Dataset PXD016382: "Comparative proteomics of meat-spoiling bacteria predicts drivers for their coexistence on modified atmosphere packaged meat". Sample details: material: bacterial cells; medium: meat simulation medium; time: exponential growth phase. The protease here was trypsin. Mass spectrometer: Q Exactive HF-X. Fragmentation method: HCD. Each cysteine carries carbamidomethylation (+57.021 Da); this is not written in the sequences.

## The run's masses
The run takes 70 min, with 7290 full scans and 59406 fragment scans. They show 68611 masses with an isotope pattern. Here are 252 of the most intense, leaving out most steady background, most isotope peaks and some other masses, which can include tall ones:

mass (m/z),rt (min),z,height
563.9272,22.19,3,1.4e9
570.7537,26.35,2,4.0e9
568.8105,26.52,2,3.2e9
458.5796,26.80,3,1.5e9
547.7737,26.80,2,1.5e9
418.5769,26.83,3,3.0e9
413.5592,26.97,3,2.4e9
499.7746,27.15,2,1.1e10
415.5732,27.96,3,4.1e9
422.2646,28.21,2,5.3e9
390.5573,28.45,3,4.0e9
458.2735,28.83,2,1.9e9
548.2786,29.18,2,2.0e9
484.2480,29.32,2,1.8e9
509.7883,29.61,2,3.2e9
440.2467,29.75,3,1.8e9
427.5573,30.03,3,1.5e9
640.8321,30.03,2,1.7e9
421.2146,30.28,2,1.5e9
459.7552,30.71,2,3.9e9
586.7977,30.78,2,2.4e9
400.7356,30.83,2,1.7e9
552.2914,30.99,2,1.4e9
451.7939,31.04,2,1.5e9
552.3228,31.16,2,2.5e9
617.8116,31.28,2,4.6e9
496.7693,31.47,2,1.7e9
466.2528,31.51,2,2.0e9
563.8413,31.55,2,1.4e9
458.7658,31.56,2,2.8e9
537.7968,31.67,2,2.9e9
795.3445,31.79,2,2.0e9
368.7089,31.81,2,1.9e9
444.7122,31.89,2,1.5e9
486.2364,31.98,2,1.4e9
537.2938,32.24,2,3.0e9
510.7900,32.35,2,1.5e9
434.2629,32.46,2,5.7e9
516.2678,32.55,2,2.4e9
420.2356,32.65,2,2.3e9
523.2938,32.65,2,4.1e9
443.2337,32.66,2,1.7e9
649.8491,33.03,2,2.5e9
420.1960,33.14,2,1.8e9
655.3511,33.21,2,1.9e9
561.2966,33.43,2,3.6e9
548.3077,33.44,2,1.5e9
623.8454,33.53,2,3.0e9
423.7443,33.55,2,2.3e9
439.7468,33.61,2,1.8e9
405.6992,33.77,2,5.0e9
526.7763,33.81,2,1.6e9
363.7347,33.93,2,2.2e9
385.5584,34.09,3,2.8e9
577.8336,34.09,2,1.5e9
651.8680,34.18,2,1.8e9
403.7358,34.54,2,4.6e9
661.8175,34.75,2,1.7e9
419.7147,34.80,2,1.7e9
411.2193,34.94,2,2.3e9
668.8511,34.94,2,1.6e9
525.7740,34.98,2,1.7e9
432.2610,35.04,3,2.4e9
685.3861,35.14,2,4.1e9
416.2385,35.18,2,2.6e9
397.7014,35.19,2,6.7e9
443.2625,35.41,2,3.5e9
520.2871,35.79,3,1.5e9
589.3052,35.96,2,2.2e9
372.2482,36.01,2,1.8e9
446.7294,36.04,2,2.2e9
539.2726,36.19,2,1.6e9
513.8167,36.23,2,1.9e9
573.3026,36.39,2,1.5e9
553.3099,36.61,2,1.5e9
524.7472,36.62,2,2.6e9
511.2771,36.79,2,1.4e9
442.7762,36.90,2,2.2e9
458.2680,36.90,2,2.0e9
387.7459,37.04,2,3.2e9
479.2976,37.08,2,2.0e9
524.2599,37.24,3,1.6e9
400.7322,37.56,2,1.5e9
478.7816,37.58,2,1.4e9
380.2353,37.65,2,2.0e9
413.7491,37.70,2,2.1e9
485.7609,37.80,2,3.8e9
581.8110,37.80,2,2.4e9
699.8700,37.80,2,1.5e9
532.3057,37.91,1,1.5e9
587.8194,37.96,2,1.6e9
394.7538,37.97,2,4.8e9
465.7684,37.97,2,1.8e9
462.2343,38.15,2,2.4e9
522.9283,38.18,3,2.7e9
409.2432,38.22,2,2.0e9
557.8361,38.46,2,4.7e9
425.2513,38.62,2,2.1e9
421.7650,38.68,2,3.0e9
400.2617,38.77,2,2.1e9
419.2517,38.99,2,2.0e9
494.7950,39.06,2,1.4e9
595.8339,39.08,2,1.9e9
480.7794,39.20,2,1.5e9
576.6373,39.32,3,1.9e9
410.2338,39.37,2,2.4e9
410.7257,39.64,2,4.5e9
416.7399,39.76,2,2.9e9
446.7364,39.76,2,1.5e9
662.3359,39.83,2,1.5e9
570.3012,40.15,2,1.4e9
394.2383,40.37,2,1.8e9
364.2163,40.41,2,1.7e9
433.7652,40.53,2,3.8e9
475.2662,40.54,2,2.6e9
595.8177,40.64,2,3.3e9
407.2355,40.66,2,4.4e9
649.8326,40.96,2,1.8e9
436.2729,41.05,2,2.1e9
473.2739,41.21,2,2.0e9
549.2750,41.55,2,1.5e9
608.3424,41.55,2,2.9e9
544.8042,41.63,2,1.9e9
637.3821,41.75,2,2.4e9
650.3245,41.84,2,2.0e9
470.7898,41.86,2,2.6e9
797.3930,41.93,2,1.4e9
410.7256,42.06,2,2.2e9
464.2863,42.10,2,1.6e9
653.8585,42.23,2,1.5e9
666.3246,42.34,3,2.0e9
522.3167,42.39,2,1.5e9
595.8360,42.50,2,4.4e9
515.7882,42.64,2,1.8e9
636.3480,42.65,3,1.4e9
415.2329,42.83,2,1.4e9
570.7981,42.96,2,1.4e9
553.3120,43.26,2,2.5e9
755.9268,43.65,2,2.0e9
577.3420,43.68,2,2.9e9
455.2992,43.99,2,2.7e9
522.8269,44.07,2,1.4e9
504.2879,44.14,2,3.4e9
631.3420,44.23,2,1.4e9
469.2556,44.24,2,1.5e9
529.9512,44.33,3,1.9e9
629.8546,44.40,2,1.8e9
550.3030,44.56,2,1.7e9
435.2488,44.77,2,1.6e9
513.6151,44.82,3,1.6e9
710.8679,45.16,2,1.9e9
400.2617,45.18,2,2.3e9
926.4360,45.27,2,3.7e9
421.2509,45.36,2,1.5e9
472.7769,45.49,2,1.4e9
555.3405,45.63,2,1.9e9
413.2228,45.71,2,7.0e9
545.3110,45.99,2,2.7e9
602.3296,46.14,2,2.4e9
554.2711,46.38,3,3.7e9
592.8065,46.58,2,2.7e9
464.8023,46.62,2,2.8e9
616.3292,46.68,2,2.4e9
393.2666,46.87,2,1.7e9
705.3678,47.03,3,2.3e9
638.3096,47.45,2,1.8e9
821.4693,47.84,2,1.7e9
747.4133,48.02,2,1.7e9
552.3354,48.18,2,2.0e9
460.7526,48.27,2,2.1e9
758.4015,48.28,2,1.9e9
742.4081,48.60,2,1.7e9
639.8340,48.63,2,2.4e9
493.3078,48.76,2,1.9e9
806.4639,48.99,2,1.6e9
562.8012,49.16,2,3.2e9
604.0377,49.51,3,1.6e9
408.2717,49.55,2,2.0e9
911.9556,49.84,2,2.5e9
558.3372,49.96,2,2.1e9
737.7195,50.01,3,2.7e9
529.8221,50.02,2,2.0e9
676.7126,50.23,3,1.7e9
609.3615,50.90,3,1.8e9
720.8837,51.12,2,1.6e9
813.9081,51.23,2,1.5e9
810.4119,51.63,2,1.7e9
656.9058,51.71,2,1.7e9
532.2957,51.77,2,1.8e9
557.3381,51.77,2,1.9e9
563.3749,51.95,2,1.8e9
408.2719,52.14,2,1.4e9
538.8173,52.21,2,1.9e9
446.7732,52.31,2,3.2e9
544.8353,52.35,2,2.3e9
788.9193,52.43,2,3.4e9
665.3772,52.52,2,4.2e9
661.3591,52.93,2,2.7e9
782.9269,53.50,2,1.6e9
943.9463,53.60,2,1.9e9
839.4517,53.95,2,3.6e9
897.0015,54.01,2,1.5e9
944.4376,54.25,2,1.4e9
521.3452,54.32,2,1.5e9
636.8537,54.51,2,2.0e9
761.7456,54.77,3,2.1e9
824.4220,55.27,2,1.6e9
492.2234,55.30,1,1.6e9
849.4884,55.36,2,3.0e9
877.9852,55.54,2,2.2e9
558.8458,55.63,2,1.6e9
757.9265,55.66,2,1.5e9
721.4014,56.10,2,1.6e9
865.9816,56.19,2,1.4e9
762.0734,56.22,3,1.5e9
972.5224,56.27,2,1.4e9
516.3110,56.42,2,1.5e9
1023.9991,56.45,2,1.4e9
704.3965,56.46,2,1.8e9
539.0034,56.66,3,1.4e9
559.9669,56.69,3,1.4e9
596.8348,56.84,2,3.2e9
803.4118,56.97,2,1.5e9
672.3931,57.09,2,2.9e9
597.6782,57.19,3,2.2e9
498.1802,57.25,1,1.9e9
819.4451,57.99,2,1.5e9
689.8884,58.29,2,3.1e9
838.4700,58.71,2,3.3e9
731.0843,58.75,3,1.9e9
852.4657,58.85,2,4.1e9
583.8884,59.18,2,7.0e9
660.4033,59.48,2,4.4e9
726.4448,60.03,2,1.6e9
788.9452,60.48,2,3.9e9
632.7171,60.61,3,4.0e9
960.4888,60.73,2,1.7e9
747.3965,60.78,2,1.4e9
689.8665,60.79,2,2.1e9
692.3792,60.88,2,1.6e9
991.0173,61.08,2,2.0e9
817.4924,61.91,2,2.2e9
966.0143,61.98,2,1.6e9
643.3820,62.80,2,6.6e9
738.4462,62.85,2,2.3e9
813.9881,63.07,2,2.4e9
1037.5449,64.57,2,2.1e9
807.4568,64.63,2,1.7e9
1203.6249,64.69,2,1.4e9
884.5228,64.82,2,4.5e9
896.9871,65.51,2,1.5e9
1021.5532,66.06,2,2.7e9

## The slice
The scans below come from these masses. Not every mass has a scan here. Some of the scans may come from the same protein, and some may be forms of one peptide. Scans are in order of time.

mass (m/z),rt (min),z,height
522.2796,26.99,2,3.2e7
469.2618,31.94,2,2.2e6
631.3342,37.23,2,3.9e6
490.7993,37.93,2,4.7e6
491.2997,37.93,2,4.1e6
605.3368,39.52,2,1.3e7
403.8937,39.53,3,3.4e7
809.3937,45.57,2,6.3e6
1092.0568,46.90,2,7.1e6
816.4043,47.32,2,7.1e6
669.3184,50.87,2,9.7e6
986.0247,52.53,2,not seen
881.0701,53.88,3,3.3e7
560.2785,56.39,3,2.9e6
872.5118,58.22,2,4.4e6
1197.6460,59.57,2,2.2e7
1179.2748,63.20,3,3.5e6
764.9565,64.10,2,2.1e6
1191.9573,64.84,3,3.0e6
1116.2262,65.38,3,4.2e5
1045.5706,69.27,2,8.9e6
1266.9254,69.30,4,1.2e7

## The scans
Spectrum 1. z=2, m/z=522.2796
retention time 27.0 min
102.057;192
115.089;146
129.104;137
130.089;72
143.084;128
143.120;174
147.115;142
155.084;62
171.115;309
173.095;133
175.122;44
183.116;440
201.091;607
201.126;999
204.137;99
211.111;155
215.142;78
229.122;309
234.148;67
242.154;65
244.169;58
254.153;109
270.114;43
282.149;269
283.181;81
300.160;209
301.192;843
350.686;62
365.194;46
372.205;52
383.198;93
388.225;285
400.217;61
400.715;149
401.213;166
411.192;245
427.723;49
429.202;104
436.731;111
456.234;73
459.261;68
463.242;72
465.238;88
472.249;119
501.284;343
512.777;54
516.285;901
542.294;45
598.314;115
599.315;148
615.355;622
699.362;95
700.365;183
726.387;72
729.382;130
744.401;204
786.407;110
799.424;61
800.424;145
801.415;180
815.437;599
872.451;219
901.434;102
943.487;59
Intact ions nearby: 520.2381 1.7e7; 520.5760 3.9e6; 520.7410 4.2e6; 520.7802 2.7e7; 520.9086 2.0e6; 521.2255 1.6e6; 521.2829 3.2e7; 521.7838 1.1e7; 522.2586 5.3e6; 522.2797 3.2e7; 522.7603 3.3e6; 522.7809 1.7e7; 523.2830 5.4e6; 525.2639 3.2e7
Match: EVAEVGASPGK [99%]
Fragment annotation: 147.12: y1; 204.14: y2; 301.19: y3; 388.23: y4; 459.26: y5; 516.29: y6; 615.36: y7; 744.40: y8; 815.44: y9; 229.12: b2; 300.16: b3; 429.20: b4; 129.10: y1-18; 130.09: y1-17; 283.18: y3-18; 726.39: y8-18; 211.11: b2-18; 282.15: b3-18; 411.19: b4-18; 102.06: a1; 201.13: a2; 143.12: internal-VA-28; 155.08: internal-PG; 171.12: internal-VA; 173.10: internal-AE-28; 201.09: internal-AE

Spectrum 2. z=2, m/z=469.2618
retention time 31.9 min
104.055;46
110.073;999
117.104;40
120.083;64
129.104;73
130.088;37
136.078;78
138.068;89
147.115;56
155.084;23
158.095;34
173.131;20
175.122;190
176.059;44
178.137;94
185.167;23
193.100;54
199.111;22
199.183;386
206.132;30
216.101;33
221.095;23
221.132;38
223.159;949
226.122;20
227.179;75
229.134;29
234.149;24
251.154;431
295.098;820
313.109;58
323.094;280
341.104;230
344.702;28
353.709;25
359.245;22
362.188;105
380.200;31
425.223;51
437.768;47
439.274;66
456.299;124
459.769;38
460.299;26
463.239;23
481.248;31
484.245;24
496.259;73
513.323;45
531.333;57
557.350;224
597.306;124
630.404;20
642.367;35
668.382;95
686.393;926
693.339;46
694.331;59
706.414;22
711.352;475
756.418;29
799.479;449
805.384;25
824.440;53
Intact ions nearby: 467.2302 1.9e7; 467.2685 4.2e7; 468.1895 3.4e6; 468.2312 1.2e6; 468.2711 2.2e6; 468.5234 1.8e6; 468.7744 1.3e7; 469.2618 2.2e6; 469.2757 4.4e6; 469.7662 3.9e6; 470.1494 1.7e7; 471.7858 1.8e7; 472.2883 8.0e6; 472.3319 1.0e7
Match: LINTAYSR [90%]
Fragment annotation: 175.12: y1; 425.22: y3; 496.26: y4; 597.31: y5; 711.35: y6; 824.44: y7; 227.18: b2; 158.10: y1-17; 693.34: y6-18; 694.33: y6-17; 199.18: a2; 136.08: immonium Y
Apparently also in the isolation window: HIETPLAR/2 at m/z 468.77, with 251.15: b2; 359.25: y3; 380.20: b3; 456.30: y4; 481.25: b4; 557.35: y5; 686.39: y6; 799.48: y7

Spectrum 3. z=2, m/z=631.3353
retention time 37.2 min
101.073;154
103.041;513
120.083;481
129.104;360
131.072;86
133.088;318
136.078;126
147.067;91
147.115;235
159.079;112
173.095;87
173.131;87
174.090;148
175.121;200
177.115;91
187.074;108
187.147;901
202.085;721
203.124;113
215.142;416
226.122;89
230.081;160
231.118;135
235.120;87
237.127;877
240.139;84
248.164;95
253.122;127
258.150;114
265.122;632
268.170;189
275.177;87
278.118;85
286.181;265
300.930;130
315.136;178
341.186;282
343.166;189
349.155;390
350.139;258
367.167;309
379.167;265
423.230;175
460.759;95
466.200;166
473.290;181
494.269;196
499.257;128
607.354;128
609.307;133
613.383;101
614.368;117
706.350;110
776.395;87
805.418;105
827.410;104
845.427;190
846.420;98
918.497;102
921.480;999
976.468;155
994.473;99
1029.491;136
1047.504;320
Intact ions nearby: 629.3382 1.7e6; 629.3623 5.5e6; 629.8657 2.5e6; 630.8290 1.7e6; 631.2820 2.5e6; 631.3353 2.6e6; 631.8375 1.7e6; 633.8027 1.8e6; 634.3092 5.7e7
Match: not identified

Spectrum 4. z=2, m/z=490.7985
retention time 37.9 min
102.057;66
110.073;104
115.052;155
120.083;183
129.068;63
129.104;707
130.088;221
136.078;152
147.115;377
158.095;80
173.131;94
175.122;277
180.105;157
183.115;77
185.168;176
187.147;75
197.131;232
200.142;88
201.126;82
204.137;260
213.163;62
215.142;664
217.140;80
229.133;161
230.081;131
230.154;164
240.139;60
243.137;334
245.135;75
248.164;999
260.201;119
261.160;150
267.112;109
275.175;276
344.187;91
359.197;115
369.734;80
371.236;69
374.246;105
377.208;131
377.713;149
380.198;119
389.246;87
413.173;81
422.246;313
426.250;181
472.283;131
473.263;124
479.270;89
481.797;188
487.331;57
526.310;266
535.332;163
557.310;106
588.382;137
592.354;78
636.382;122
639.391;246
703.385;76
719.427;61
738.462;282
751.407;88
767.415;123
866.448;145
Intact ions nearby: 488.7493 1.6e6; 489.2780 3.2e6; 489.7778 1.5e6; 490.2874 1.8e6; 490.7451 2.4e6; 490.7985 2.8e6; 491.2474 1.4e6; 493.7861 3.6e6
Match: EIVLHELK [85%]
Fragment annotation: 147.12: y1; 260.20: y2; 389.25: y3; 526.31: y4; 639.39: y5; 738.46: y6; 369.73: y6^2+; 243.14: b2; 592.35: b5; 129.10: y1-18; 130.09: y1-17; 371.24: y3-18; 703.39: b6-18; 102.06: a1; 215.14: a2; 481.80: p-18^2+; 380.20: internal-LHE; 479.27: internal-VLHE; 110.07: immonium H

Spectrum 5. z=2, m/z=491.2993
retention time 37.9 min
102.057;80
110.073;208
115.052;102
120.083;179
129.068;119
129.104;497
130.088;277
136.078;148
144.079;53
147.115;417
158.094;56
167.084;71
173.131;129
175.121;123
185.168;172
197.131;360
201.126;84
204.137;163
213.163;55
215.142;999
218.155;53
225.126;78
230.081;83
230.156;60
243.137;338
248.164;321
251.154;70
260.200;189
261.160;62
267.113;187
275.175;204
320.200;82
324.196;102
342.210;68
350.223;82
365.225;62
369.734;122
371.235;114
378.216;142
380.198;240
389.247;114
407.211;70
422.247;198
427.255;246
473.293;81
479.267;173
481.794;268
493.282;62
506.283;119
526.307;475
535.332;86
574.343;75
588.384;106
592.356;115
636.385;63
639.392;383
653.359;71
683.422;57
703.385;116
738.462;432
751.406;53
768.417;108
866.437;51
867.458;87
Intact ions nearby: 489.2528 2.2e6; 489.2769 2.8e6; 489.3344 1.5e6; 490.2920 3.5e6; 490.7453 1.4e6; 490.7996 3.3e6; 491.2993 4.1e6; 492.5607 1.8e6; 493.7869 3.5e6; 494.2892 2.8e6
Match: EIVLHELK at M+1 [99%]
Fragment annotation: 147.12: y1; 260.20: y2; 389.25: y3; 526.31: y4; 639.39: y5; 320.20: y5^2+; 738.46: y6; 369.73: y6^2+; 243.14: b2; 342.21: b3; 592.36: b5; 129.10: y1-18; 130.09: y1-17; 371.24: y3-18; 225.13: b2-18; 324.20: b3-18; 574.34: b5-18; 703.39: b6-18; 102.06: a1; 215.14: a2; 481.79: p-18^2+; 185.17: internal-IV-28; 213.16: internal-IV; 251.15: internal-LH; 267.11: internal-HE; 350.22: internal-VLH; 380.20: internal-LHE; 479.27: internal-VLHE; 493.28: internal-LHEL; 110.07: immonium H

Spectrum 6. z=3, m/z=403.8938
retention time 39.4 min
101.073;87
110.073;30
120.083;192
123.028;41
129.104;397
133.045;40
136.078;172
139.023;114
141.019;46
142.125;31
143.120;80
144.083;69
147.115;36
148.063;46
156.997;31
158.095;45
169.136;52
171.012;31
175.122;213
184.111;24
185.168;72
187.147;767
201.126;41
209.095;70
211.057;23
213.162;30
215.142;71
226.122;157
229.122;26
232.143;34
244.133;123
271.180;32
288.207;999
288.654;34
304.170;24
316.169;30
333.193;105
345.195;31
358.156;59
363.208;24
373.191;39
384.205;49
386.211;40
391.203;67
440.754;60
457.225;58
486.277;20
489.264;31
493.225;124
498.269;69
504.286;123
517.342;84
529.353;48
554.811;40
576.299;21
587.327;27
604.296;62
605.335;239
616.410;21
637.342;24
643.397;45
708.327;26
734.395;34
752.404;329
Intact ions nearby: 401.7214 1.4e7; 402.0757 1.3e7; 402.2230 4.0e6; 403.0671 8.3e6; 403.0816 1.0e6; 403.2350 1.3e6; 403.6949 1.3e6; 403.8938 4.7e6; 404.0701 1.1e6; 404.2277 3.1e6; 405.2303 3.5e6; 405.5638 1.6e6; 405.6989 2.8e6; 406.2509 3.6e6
Match: TLDKFTTDIR [99%]
Fragment annotation: 175.12: y1; 288.21: y2; 504.29: y4; 752.40: y6; 440.75: y7^2+; 498.27: y8^2+; 554.81: y9^2+; 215.14: b2; 605.34: b5; 158.10: y1-17; 271.18: y2-17; 386.21: y3-17; 486.28: y4-18; 244.13: y4-17^2+; 734.40: y6-18; 489.26: y8-18^2+; 587.33: b5-18; 187.15: a2; 201.13: internal-LD-28; 229.12: internal-LD; 391.20: internal-DKF; 120.08: immonium F

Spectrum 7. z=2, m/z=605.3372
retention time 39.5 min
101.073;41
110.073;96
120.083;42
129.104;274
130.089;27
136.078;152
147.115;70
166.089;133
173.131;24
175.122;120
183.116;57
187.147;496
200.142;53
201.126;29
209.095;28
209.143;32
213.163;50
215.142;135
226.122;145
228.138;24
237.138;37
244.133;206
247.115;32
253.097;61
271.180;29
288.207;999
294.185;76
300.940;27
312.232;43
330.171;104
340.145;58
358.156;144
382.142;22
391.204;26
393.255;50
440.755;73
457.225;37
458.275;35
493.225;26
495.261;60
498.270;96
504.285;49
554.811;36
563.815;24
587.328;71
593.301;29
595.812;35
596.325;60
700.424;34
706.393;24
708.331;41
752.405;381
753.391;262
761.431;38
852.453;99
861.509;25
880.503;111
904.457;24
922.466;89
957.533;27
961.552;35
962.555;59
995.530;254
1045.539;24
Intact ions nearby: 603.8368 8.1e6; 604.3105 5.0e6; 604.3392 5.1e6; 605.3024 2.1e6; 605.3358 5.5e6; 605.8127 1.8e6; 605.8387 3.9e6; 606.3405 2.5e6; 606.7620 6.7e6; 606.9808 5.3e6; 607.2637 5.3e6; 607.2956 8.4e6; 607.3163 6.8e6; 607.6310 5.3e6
Same neutral mass as scan 6, at another charge and at about the same time. Recurring here: scan 6's b2, y1, y2, y4, y6, y7^2+, y8^2+ and y9^2+.
Match: TLDKFTTDIR [99%]
Fragment annotation: 175.12: y1; 288.21: y2; 504.29: y4; 752.41: y6; 880.50: y7; 440.76: y7^2+; 995.53: y8; 498.27: y8^2+; 554.81: y9^2+; 215.14: b2; 330.17: b3; 706.39: b6; 922.47: b8; 271.18: y2-17; 587.33: b5-18; 904.46: b8-18; 187.15: a2; 244.13: internal-DK; 391.20: internal-DKF; 120.08: immonium F

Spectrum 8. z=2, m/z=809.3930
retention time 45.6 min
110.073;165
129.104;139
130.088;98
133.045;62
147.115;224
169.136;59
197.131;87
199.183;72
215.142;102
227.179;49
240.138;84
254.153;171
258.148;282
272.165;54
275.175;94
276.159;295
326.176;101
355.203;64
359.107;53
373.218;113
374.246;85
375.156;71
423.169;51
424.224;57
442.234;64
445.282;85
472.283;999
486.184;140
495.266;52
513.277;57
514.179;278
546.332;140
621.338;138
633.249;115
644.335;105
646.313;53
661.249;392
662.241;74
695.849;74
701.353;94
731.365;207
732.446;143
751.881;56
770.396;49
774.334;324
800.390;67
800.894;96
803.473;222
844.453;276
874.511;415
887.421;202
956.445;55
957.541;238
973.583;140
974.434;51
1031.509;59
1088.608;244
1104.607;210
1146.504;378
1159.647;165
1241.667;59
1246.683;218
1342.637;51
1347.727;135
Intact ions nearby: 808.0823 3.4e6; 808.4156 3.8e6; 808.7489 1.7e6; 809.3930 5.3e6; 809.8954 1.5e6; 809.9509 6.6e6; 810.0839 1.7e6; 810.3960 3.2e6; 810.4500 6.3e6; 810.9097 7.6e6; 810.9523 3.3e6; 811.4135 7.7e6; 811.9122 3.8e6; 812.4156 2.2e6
Match: DTCHFILSGDPVEK [99%]
Fragment annotation: 147.12: y1; 276.16: y2; 472.28: y4; 644.34: y6; 731.37: y7; 844.45: y8; 957.54: y9; 1104.61: y10; 1241.67: y11; 621.34: y11^2+; 701.35: y12^2+; 751.88: y13^2+; 514.18: b4; 661.25: b5; 774.33: b6; 887.42: b7; 1146.50: b10; 1342.64: b12; 129.10: y1-18; 130.09: y1-17; 258.15: y2-18; 359.11: b3-18; 956.45: b8-18; 486.18: a4; 800.39: p-18^2+; 169.14: internal-PV-28; 197.13: internal-PV; 199.18: internal-IL-28; 227.18: internal-IL; 326.18: internal-PVE; 110.07: immonium H; 133.05: immonium C(cam); 800.89: p-18^2+ isotope
Apparently also in the isolation window: GTITSADVAASVTAVQK/2 at m/z 809.95, with 272.17: b3; 275.18: y2; 374.25: y3; 445.28: y4; 546.33: y5; 646.31: b7; 803.47: y8; 874.51: y9; 973.58: y10; 1088.61: y11; 1159.65: y12; 1246.68: y13; 1347.73: y14

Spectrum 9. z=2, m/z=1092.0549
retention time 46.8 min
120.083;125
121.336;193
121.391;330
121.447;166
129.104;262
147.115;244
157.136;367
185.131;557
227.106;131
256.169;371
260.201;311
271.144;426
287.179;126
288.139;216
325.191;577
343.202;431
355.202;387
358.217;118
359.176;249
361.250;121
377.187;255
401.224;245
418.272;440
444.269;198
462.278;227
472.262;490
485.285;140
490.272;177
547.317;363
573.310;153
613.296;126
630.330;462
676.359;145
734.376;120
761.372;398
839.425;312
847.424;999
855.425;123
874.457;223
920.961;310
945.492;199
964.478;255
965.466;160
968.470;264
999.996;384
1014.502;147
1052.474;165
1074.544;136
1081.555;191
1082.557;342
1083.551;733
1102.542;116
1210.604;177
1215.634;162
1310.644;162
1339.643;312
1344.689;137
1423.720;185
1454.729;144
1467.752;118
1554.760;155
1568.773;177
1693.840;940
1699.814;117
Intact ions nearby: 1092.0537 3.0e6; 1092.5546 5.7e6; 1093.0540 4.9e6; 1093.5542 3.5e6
Match: AIASFPEKEEIEYEEGTIK [99%]
Fragment annotation: 147.12: y1; 260.20: y2; 361.25: y3; 418.27: y4; 547.32: y5; 676.36: y6; 839.43: y7; 968.47: y8; 1081.56: y9; 1210.60: y10; 1339.64: y11; 1467.75: y12; 734.38: y12^2+; 1693.84: y14; 847.42: y14^2+; 920.96: y15^2+; 964.48: y16^2+; 1000.00: y17^2+; 185.13: b2; 256.17: b3; 343.20: b4; 490.27: b5; 1215.63: b11; 1344.69: b12; 129.10: y1-18; 325.19: b4-18; 472.26: b5-18; 157.14: a2; 462.28: a5; 1083.55: p-17^2+; 227.11: internal-PE; 355.20: internal-PEK; 613.30: internal-PEKEE; 120.08: immonium F

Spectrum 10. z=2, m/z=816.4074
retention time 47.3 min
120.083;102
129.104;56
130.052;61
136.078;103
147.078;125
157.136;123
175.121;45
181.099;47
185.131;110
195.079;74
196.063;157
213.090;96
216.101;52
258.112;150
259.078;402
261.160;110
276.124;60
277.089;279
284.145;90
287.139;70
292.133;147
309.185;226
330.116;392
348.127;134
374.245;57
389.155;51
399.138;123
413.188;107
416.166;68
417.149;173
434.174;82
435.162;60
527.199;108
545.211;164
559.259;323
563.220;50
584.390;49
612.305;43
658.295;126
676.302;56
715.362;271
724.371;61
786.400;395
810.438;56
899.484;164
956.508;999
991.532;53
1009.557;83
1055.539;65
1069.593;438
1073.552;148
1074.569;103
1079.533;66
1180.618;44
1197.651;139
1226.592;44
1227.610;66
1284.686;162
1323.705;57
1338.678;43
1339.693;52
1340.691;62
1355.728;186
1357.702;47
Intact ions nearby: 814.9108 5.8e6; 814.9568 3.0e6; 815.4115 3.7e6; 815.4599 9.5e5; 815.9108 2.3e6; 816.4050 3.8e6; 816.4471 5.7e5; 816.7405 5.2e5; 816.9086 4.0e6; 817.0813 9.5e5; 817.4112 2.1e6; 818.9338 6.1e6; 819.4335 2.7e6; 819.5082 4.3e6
Match: EM(ox)ASQLGLARPWEQ [99%]
Fragment annotation: 147.08: y1; 276.12: y2; 559.26: y4; 715.36: y5; 786.40: y6; 899.48: y7; 956.51: y8; 1069.59: y9; 1197.65: y10; 1284.69: y11; 1355.73: y12; 277.09: b2; 348.13: b3; 435.16: b4; 563.22: b5; 676.30: b6; 1073.55: b10; 130.05: y1-17; 258.11: y2-18; 1180.62: y10-17; 213.09: b2-64; 259.08: b2-18; 330.12: b3-18; 417.15: b4-18; 545.21: b5-18; 612.31: b6-64; 658.30: b6-18; 1009.56: b10-64; 1055.54: b10-18; 1338.68: b12-18; 157.14: internal-LA-28; 185.13: internal-LA; 216.10: internal-SQ; 284.15: internal-PW; 287.14: internal-ASQ; 413.19: internal-PWE; 434.17: internal-M(ox)ASQ

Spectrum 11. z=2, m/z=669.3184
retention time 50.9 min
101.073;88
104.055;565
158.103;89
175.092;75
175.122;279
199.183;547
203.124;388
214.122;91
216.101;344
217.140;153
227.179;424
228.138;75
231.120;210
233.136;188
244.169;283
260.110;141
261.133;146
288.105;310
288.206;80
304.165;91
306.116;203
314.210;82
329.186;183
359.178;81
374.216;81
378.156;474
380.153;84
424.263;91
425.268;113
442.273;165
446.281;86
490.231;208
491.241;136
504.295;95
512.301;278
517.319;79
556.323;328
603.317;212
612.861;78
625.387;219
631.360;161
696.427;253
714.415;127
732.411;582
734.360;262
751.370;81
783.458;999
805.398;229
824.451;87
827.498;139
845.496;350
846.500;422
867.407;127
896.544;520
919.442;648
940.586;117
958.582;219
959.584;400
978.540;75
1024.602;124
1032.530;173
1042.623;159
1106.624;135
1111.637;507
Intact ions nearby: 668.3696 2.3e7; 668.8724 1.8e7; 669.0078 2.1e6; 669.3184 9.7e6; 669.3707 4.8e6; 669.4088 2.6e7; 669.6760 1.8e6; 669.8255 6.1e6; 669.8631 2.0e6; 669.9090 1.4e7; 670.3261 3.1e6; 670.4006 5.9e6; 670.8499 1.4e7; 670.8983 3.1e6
Match: SSMINAMLGEER [90%]
Fragment annotation: 175.12: y1; 304.17: y2; 490.23: y4; 603.32: y5; 734.36: y6; 805.40: y7; 919.44: y8; 1032.53: y9; 306.12: b3; 288.11: b3-18; 359.18: internal-MIN; 104.06: immonium M
Apparently also in the isolation window: LLSQLSALSHIR/2 at m/z 669.41, with 227.18: b2; 288.21: y2; 314.21: b3; 425.27: y3; 442.27: b4; 512.30: y4; 625.39: y5; 696.43: y6; 783.46: y7; 896.54: y8; 1024.60: y9; 1111.64: y10

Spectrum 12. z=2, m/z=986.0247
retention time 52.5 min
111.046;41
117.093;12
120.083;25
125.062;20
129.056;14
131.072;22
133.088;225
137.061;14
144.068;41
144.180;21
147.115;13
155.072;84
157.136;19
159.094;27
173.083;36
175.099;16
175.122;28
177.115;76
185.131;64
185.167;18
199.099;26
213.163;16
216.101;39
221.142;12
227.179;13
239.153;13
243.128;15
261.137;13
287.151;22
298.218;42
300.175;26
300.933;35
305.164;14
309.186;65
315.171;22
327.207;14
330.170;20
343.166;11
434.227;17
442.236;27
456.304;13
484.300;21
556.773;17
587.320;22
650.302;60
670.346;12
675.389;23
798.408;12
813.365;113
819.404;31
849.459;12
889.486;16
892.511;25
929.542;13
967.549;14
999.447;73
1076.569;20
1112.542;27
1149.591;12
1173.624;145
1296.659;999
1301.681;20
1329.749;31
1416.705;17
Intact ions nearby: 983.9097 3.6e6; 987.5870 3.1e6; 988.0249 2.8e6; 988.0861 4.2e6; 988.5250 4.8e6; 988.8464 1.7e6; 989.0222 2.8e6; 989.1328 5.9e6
Match: IVNDLDQPPSPNLYMVR [90%]
Fragment annotation: 175.12: y1; 1076.57: y9; 1173.62: y10; 587.32: y10^2+; 1301.68: y11; 1416.71: y12; 213.16: b2; 327.21: b3; 442.24: b4; 670.35: b6; 798.41: b7; 185.17: a2

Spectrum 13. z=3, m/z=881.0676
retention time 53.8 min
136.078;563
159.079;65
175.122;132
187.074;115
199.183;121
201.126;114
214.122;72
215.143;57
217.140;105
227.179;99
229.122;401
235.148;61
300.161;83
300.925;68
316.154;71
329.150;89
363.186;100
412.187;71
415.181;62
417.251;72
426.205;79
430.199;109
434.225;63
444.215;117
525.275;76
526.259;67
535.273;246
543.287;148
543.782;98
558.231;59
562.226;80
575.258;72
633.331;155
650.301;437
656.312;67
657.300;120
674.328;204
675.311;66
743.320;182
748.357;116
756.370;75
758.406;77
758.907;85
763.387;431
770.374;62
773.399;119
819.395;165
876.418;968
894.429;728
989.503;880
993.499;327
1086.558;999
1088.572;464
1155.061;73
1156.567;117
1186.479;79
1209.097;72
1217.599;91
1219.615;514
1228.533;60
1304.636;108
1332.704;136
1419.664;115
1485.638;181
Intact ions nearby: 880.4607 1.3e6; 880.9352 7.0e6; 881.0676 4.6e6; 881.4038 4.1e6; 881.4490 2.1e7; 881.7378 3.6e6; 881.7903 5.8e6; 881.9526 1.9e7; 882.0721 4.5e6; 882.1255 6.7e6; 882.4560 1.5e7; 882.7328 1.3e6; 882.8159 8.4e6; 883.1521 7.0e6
Match: DAIDTPHTFDDQEYVMIDTAGMR [99%]
Fragment annotation: 175.12: y1; 363.19: y3; 434.23: y4; 535.27: y5; 650.30: y6; 763.39: y7; 894.43: y8; 993.50: y9; 1156.57: y10; 187.07: b2; 300.16: b3; 426.21: b8^2+; 1228.53: b11; 1485.64: b13; 743.32: b13^2+; 876.42: y8-18; 159.08: a2; 201.13: internal-ID-28; 229.12: internal-ID; 136.08: immonium Y
Apparently also in the isolation window: VNDTLMVIGADTDIER/2 at m/z 881.45, with 214.12: b2; 329.15: b3; 417.25: y3; 430.20: b4; 543.29: b5; 633.33: y5; 674.33: b6; 748.36: y6; 773.40: b7; 819.40: y7; 989.50: y9; 1088.57: y10; 1219.62: y11; 1332.70: y12

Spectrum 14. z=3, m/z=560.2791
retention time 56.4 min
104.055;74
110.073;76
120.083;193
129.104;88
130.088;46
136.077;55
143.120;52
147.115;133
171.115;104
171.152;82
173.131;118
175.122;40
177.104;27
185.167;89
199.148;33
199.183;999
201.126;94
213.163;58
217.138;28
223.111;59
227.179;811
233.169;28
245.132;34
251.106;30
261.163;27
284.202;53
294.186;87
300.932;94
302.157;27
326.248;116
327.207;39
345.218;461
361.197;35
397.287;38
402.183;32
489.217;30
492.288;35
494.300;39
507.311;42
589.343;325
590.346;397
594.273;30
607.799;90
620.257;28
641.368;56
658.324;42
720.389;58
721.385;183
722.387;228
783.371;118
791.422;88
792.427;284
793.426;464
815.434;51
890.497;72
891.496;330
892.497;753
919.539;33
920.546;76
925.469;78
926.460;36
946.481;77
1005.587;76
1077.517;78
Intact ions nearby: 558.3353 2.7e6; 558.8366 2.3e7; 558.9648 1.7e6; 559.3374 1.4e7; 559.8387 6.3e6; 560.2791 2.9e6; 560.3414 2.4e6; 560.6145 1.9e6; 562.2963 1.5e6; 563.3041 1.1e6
Match: ISYTHMMSSFSLFK [99%]
Fragment annotation: 147.12: y1; 294.19: y2; 494.30: y4; 641.37: y5; 815.43: y7; 946.48: y8; 1077.52: y9; 607.80: y10^2+; 658.32: y11^2+; 783.37: y13^2+; 201.13: b2; 129.10: y1-18; 130.09: y1-17; 173.13: a2; 104.06: immonium M; 110.07: immonium H; 120.08: immonium F; 136.08: immonium Y
Apparently also in the isolation window: LLVAMPFPTK/2 at m/z 558.84, with 227.18: b2; 326.25: b3; 345.22: y3; 397.29: b4; 492.29: y4; 589.34: y5; 720.39: y6; 791.42: y7; 890.50: y8

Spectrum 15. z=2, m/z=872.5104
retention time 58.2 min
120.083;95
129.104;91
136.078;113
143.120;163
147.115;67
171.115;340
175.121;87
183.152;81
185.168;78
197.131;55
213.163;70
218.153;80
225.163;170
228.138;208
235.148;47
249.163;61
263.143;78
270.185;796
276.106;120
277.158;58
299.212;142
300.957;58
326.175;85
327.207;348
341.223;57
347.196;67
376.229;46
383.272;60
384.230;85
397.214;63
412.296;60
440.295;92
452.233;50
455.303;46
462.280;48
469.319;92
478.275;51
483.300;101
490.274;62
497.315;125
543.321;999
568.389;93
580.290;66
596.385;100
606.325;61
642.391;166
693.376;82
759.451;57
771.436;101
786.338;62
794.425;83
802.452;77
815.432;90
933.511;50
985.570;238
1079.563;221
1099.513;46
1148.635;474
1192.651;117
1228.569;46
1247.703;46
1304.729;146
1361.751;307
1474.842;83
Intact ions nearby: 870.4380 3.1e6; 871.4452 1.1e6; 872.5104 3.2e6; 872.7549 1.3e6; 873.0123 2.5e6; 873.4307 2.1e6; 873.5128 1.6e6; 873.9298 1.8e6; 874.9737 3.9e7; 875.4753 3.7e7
Match: GIVLGGVYITEVPVEAK [99%]
Fragment annotation: 147.12: y1; 218.15: y2; 347.20: y3; 543.32: y5; 642.39: y6; 771.44: y7; 985.57: y9; 1148.64: y10; 1247.70: y11; 1304.73: y12; 1361.75: y13; 1474.84: y14; 171.12: b2; 270.19: b3; 383.27: b4; 440.30: b5; 497.32: b6; 596.39: b7; 759.45: b8; 129.10: y1-18; 143.12: a2; 412.30: a5; 469.32: a6; 568.39: a7; 185.17: internal-IV-28; 197.13: internal-VP; 213.16: internal-IV; 228.14: internal-LGG; 235.15: internal-VY-28; 249.16: internal-YI-28; 263.14: internal-VY; 277.16: internal-YI; 326.18: internal-EVP; 327.21: internal-VLGG; 376.23: internal-VYI; 397.21: internal-PVEA; 136.08: immonium Y

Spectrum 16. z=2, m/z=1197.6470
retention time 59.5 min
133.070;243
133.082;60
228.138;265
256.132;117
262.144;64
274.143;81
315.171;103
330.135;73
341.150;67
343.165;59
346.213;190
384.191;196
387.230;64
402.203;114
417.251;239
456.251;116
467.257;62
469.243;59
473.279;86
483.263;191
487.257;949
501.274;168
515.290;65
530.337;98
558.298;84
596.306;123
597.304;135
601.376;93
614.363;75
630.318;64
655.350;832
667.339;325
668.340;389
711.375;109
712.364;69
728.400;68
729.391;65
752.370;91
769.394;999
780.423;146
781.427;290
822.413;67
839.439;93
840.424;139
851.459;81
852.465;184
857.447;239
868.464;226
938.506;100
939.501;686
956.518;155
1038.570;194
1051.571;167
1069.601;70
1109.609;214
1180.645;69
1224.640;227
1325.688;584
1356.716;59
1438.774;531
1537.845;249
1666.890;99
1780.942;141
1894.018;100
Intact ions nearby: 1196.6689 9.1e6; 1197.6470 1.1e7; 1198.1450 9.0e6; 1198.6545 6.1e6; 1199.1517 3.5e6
Match: VQSSVLNEVITDAVAVNPAPQDK [99%]
Fragment annotation: 262.14: y2; 487.26: y4; 558.30: y5; 655.35: y6; 769.39: y7; 868.46: y8; 939.50: y9; 1038.57: y10; 1109.61: y11; 1224.64: y12; 1325.69: y13; 1438.77: y14; 1537.85: y15; 1666.89: y16; 1780.94: y17; 1894.02: y18; 228.14: b2; 315.17: b3; 402.20: b4; 501.27: b5; 614.36: b6; 728.40: b7; 857.45: b8; 956.52: b9; 1069.60: b10; 1356.72: b13; 469.24: y4-18; 752.37: y7-17; 384.19: b4-18; 483.26: b5-18; 711.38: b7-17; 839.44: b8-18; 840.42: b8-17; 938.51: b9-18; 473.28: a5; 256.13: internal-SSV-18; 274.14: internal-SSV; 341.15: internal-PQD; 343.17: internal-NEV; 387.23: internal-SSVL; 456.25: internal-VLNE

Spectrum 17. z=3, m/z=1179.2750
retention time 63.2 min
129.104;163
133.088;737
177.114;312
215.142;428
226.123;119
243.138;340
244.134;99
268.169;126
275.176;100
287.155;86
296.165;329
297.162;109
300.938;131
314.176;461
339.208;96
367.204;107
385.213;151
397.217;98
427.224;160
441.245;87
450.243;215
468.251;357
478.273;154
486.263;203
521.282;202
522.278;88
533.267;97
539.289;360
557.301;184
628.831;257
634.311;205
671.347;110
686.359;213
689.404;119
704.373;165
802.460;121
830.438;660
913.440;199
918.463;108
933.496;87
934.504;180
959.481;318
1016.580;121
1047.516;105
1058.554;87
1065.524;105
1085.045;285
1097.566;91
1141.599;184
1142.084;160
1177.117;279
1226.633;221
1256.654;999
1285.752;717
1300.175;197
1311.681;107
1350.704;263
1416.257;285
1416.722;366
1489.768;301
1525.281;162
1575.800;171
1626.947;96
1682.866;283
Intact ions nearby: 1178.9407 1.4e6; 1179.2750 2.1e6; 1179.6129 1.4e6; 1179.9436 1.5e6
Match: ELAATAFMTFVAIGEDGKPTEVPTVEPVTEEQK at M+1 [99%]
Fragment annotation: 275.18: y2; 533.27: y4; 634.31: y5; 830.44: y7; 959.48: y8; 1058.55: y9; 1256.65: y11; 628.83: y11^2+; 1682.87: y15; 934.50: y17^2+; 1085.05: y20^2+; 1141.60: y21^2+; 1177.12: y22^2+; 1226.63: y23^2+; 1300.18: y24^2+; 1350.70: y25^2+; 1489.77: y27^2+; 1525.28: y28^2+; 1575.80: y29^2+; 243.14: b2; 314.18: b3; 385.21: b4; 486.26: b5; 557.30: b6; 704.37: b7; 129.10: y1-18; 296.17: b3-18; 367.20: b4-18; 468.25: b5-18; 539.29: b6-18; 686.36: b7-18; 1065.52: b10-18; 918.46: b18-17^2+; 215.14: a2; 226.12: internal-AAT-18; 244.13: internal-AAT; 427.22: internal-PTEV

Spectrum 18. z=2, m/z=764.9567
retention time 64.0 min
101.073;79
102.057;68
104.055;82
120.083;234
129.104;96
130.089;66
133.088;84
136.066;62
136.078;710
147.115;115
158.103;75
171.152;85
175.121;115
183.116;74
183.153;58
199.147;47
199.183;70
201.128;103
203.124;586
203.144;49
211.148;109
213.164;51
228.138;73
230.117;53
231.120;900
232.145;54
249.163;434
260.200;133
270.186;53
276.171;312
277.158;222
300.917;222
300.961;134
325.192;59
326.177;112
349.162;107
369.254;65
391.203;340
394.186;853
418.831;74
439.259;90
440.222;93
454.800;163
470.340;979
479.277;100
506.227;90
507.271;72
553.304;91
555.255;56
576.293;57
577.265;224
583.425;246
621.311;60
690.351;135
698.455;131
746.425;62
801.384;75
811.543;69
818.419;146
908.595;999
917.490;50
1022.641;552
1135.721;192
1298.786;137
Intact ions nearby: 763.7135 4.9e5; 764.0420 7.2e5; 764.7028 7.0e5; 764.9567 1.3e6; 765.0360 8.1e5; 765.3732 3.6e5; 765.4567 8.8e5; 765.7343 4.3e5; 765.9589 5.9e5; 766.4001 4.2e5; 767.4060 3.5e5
Match: MVYINPIDIPILK [99%]
Fragment annotation: 147.12: y1; 260.20: y2; 470.34: y4; 583.43: y5; 698.46: y6; 811.54: y7; 908.60: y8; 454.80: y8^2+; 1022.64: y9; 1135.72: y10; 1298.79: y11; 231.12: b2; 394.19: b3; 507.27: b4; 621.31: b5; 129.10: y1-18; 130.09: y1-17; 203.12: a2; 479.28: a4; 183.15: internal-PI-28; 211.15: internal-PI; 228.14: internal-IN; 249.16: internal-YI-28; 277.16: internal-YI; 325.19: internal-INP; 326.18: internal-PID; 391.20: internal-YIN; 439.26: internal-PIDI; 440.22: internal-NPID; 104.06: immonium M; 136.08: immonium Y

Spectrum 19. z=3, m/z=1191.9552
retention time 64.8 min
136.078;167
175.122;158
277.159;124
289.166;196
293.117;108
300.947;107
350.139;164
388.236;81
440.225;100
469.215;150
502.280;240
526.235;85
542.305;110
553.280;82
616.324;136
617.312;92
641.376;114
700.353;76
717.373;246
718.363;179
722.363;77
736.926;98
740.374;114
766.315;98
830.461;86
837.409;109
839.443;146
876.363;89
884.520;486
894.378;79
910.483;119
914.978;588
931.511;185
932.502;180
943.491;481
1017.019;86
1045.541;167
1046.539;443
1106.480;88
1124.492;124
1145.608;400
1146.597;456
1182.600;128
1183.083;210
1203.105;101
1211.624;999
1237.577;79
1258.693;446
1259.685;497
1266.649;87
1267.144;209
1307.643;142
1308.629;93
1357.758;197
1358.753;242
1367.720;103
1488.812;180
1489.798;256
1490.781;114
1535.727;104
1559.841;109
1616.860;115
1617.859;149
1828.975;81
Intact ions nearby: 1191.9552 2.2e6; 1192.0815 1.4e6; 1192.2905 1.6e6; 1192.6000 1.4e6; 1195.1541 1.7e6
Match: IYYATQVAIQPPTFVVFVNNPELMHFSYQR at M+1 [90%]
Fragment annotation: 175.12: y1; 553.28: y4; 700.35: y5; 837.41: y6; 1307.64: y10; 1535.73: y12; 1211.62: y20^2+; 1367.72: y23^2+; 277.16: b2; 440.23: b3; 740.37: b6; 839.44: b7; 910.48: b8; 1203.11: y20-17^2+; 1266.65: y21-18^2+; 1267.14: y21-17^2+; 722.36: b6-18; 526.24: internal-FSYQ; 542.31: internal-PPTFV; 641.38: internal-PPTFVV; 136.08: immonium Y

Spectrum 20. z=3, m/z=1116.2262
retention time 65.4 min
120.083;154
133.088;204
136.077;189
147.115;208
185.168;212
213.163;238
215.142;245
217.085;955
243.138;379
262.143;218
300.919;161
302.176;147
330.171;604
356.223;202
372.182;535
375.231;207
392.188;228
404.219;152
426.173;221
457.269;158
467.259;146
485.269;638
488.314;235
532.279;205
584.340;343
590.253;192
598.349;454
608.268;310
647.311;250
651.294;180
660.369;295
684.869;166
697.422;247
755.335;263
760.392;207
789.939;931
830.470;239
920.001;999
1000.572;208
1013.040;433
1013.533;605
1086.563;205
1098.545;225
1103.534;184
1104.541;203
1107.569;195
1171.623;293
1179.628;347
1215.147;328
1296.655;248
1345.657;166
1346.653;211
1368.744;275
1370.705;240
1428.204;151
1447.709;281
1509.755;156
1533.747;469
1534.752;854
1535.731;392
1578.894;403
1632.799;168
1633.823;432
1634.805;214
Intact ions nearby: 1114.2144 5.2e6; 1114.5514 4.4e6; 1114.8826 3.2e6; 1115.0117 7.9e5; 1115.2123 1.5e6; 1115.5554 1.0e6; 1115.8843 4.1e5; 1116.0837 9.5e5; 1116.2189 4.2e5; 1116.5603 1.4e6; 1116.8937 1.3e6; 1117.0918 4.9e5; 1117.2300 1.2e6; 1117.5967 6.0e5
Match: SEIYDFYSLGFGEPYPISGSHGLGIGDLLDK [99%]
Fragment annotation: 147.12: y1; 262.14: y2; 375.23: y3; 488.31: y4; 302.18: y5^2+; 660.37: y6; 830.47: y8; 1000.57: y10; 1368.74: y14; 684.87: y14^2+; 789.94: y16^2+; 920.00: y18^2+; 1013.04: y20^2+; 1086.56: y21^2+; 1171.62: y23^2+; 1215.15: y24^2+; 1296.66: y25^2+; 217.09: b2; 330.17: b3; 608.27: b5; 755.34: b6; 590.25: b5-18; 392.19: internal-IYD; 426.17: internal-YDF; 120.08: immonium F; 136.08: immonium Y; 1013.53: y20^2+ isotope

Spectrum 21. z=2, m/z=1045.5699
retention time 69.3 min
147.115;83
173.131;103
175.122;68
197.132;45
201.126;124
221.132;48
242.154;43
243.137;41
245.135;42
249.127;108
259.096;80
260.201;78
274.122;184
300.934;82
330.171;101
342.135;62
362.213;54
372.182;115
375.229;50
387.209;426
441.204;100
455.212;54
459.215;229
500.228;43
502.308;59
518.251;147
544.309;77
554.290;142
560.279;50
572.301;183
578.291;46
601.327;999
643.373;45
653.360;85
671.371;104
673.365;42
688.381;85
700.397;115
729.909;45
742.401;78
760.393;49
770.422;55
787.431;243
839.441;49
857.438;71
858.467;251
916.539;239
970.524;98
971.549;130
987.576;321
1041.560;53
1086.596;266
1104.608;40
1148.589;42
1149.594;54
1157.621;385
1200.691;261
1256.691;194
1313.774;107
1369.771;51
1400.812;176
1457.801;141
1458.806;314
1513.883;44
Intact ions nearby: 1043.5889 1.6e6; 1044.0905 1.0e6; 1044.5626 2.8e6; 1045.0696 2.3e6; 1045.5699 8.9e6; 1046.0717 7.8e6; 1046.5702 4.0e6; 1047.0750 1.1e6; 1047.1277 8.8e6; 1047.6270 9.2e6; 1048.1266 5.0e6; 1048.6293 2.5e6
Match: SWIMIPVIGQFQPAELMK at M+2 [75%]
Fragment annotation: 147.12: y1; 688.38: y6; 1148.59: y10; 1457.80: y13; 274.12: b2; 387.21: b3; 518.25: b4; 1149.59: y10 isotope; 1458.81: y13 isotope

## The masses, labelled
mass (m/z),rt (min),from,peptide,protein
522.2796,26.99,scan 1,EVAEVGASPGK,GTP-binding protein (A0A1D2LCW5)
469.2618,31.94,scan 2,LINTAYSR,VanZ family protein (A0A1D2LPM1)
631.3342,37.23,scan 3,unassigned,-
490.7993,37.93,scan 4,EIVLHELK,Uncharacterized protein (A0A1D2LWW3)
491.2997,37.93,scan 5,EIVLHELK at M+1,Uncharacterized protein (A0A1D2LWW3)
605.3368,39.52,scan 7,TLDKFTTDIR,der
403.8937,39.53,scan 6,TLDKFTTDIR,der
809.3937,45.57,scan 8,DTCHFILSGDPVEK,DUF2507 domain-containing protein (A0A1D2LT86)
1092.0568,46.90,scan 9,AIASFPEKEEIEYEEGTIK,der
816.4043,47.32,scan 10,EM(ox)ASQLGLARPWEQ,ykhA
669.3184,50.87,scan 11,SSMINAMLGEER,der
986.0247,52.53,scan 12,IVNDLDQPPSPNLYMVR,VanZ family protein (A0A1D2LPM1)
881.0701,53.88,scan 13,DAIDTPHTFDDQEYVMIDTAGMR,der
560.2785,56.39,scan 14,ISYTHMMSSFSLFK,VanZ family protein (A0A1D2LPM1)
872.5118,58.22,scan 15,GIVLGGVYITEVPVEAK,Uncharacterized protein (A0A1D2LWW3)
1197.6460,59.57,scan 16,VQSSVLNEVITDAVAVNPAPQDK,der
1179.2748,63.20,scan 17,ELAATAFMTFVAIGEDGKPTEVPTVEPVTEEQK at M+1,ykhA
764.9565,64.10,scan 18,MVYINPIDIPILK,MepB protein (A0A1D2LGJ7)
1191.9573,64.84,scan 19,IYYATQVAIQPPTFVVFVNNPELMHFSYQR at M+1,der
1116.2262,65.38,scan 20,SEIYDFYSLGFGEPYPISGSHGLGIGDLLDK,der
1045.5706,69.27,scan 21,SWIMIPVIGQFQPAELMK at M+2 (uncertain),"Rod shape-determining protein RodA (A0A1D2LX78), if the peptide is right"
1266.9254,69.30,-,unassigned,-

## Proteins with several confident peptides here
- Scans 2, 12 and 14: 3 peptides of VanZ family protein (CNY62_03220, A0A1D2LPM1). These scans cover residues 201-208, 288-304 and 369-382 of its 385 residues.
- Scans 4, 5 and 15: 2 peptides of Uncharacterized protein (BTBSAS_130051, A0A1D2LWW3). These scans cover residues 144-160 and 195-202 of its 341 residues.
- Scans 6, 7, 9, 11, 13, 16, 19 and 20: 7 peptides of GTPase Der (der, A0A1D2JX04). These scans cover residues 128-177, 189-200, 212-234, 305-314, 354-376 and 382-411 of its 436 residues.
- Scans 10 and 17: 2 peptides of Acyl-CoA thioesterase (ykhA, A0A1D2JWZ4). These scans cover residues 105-137 and 159-172 of its 172 residues.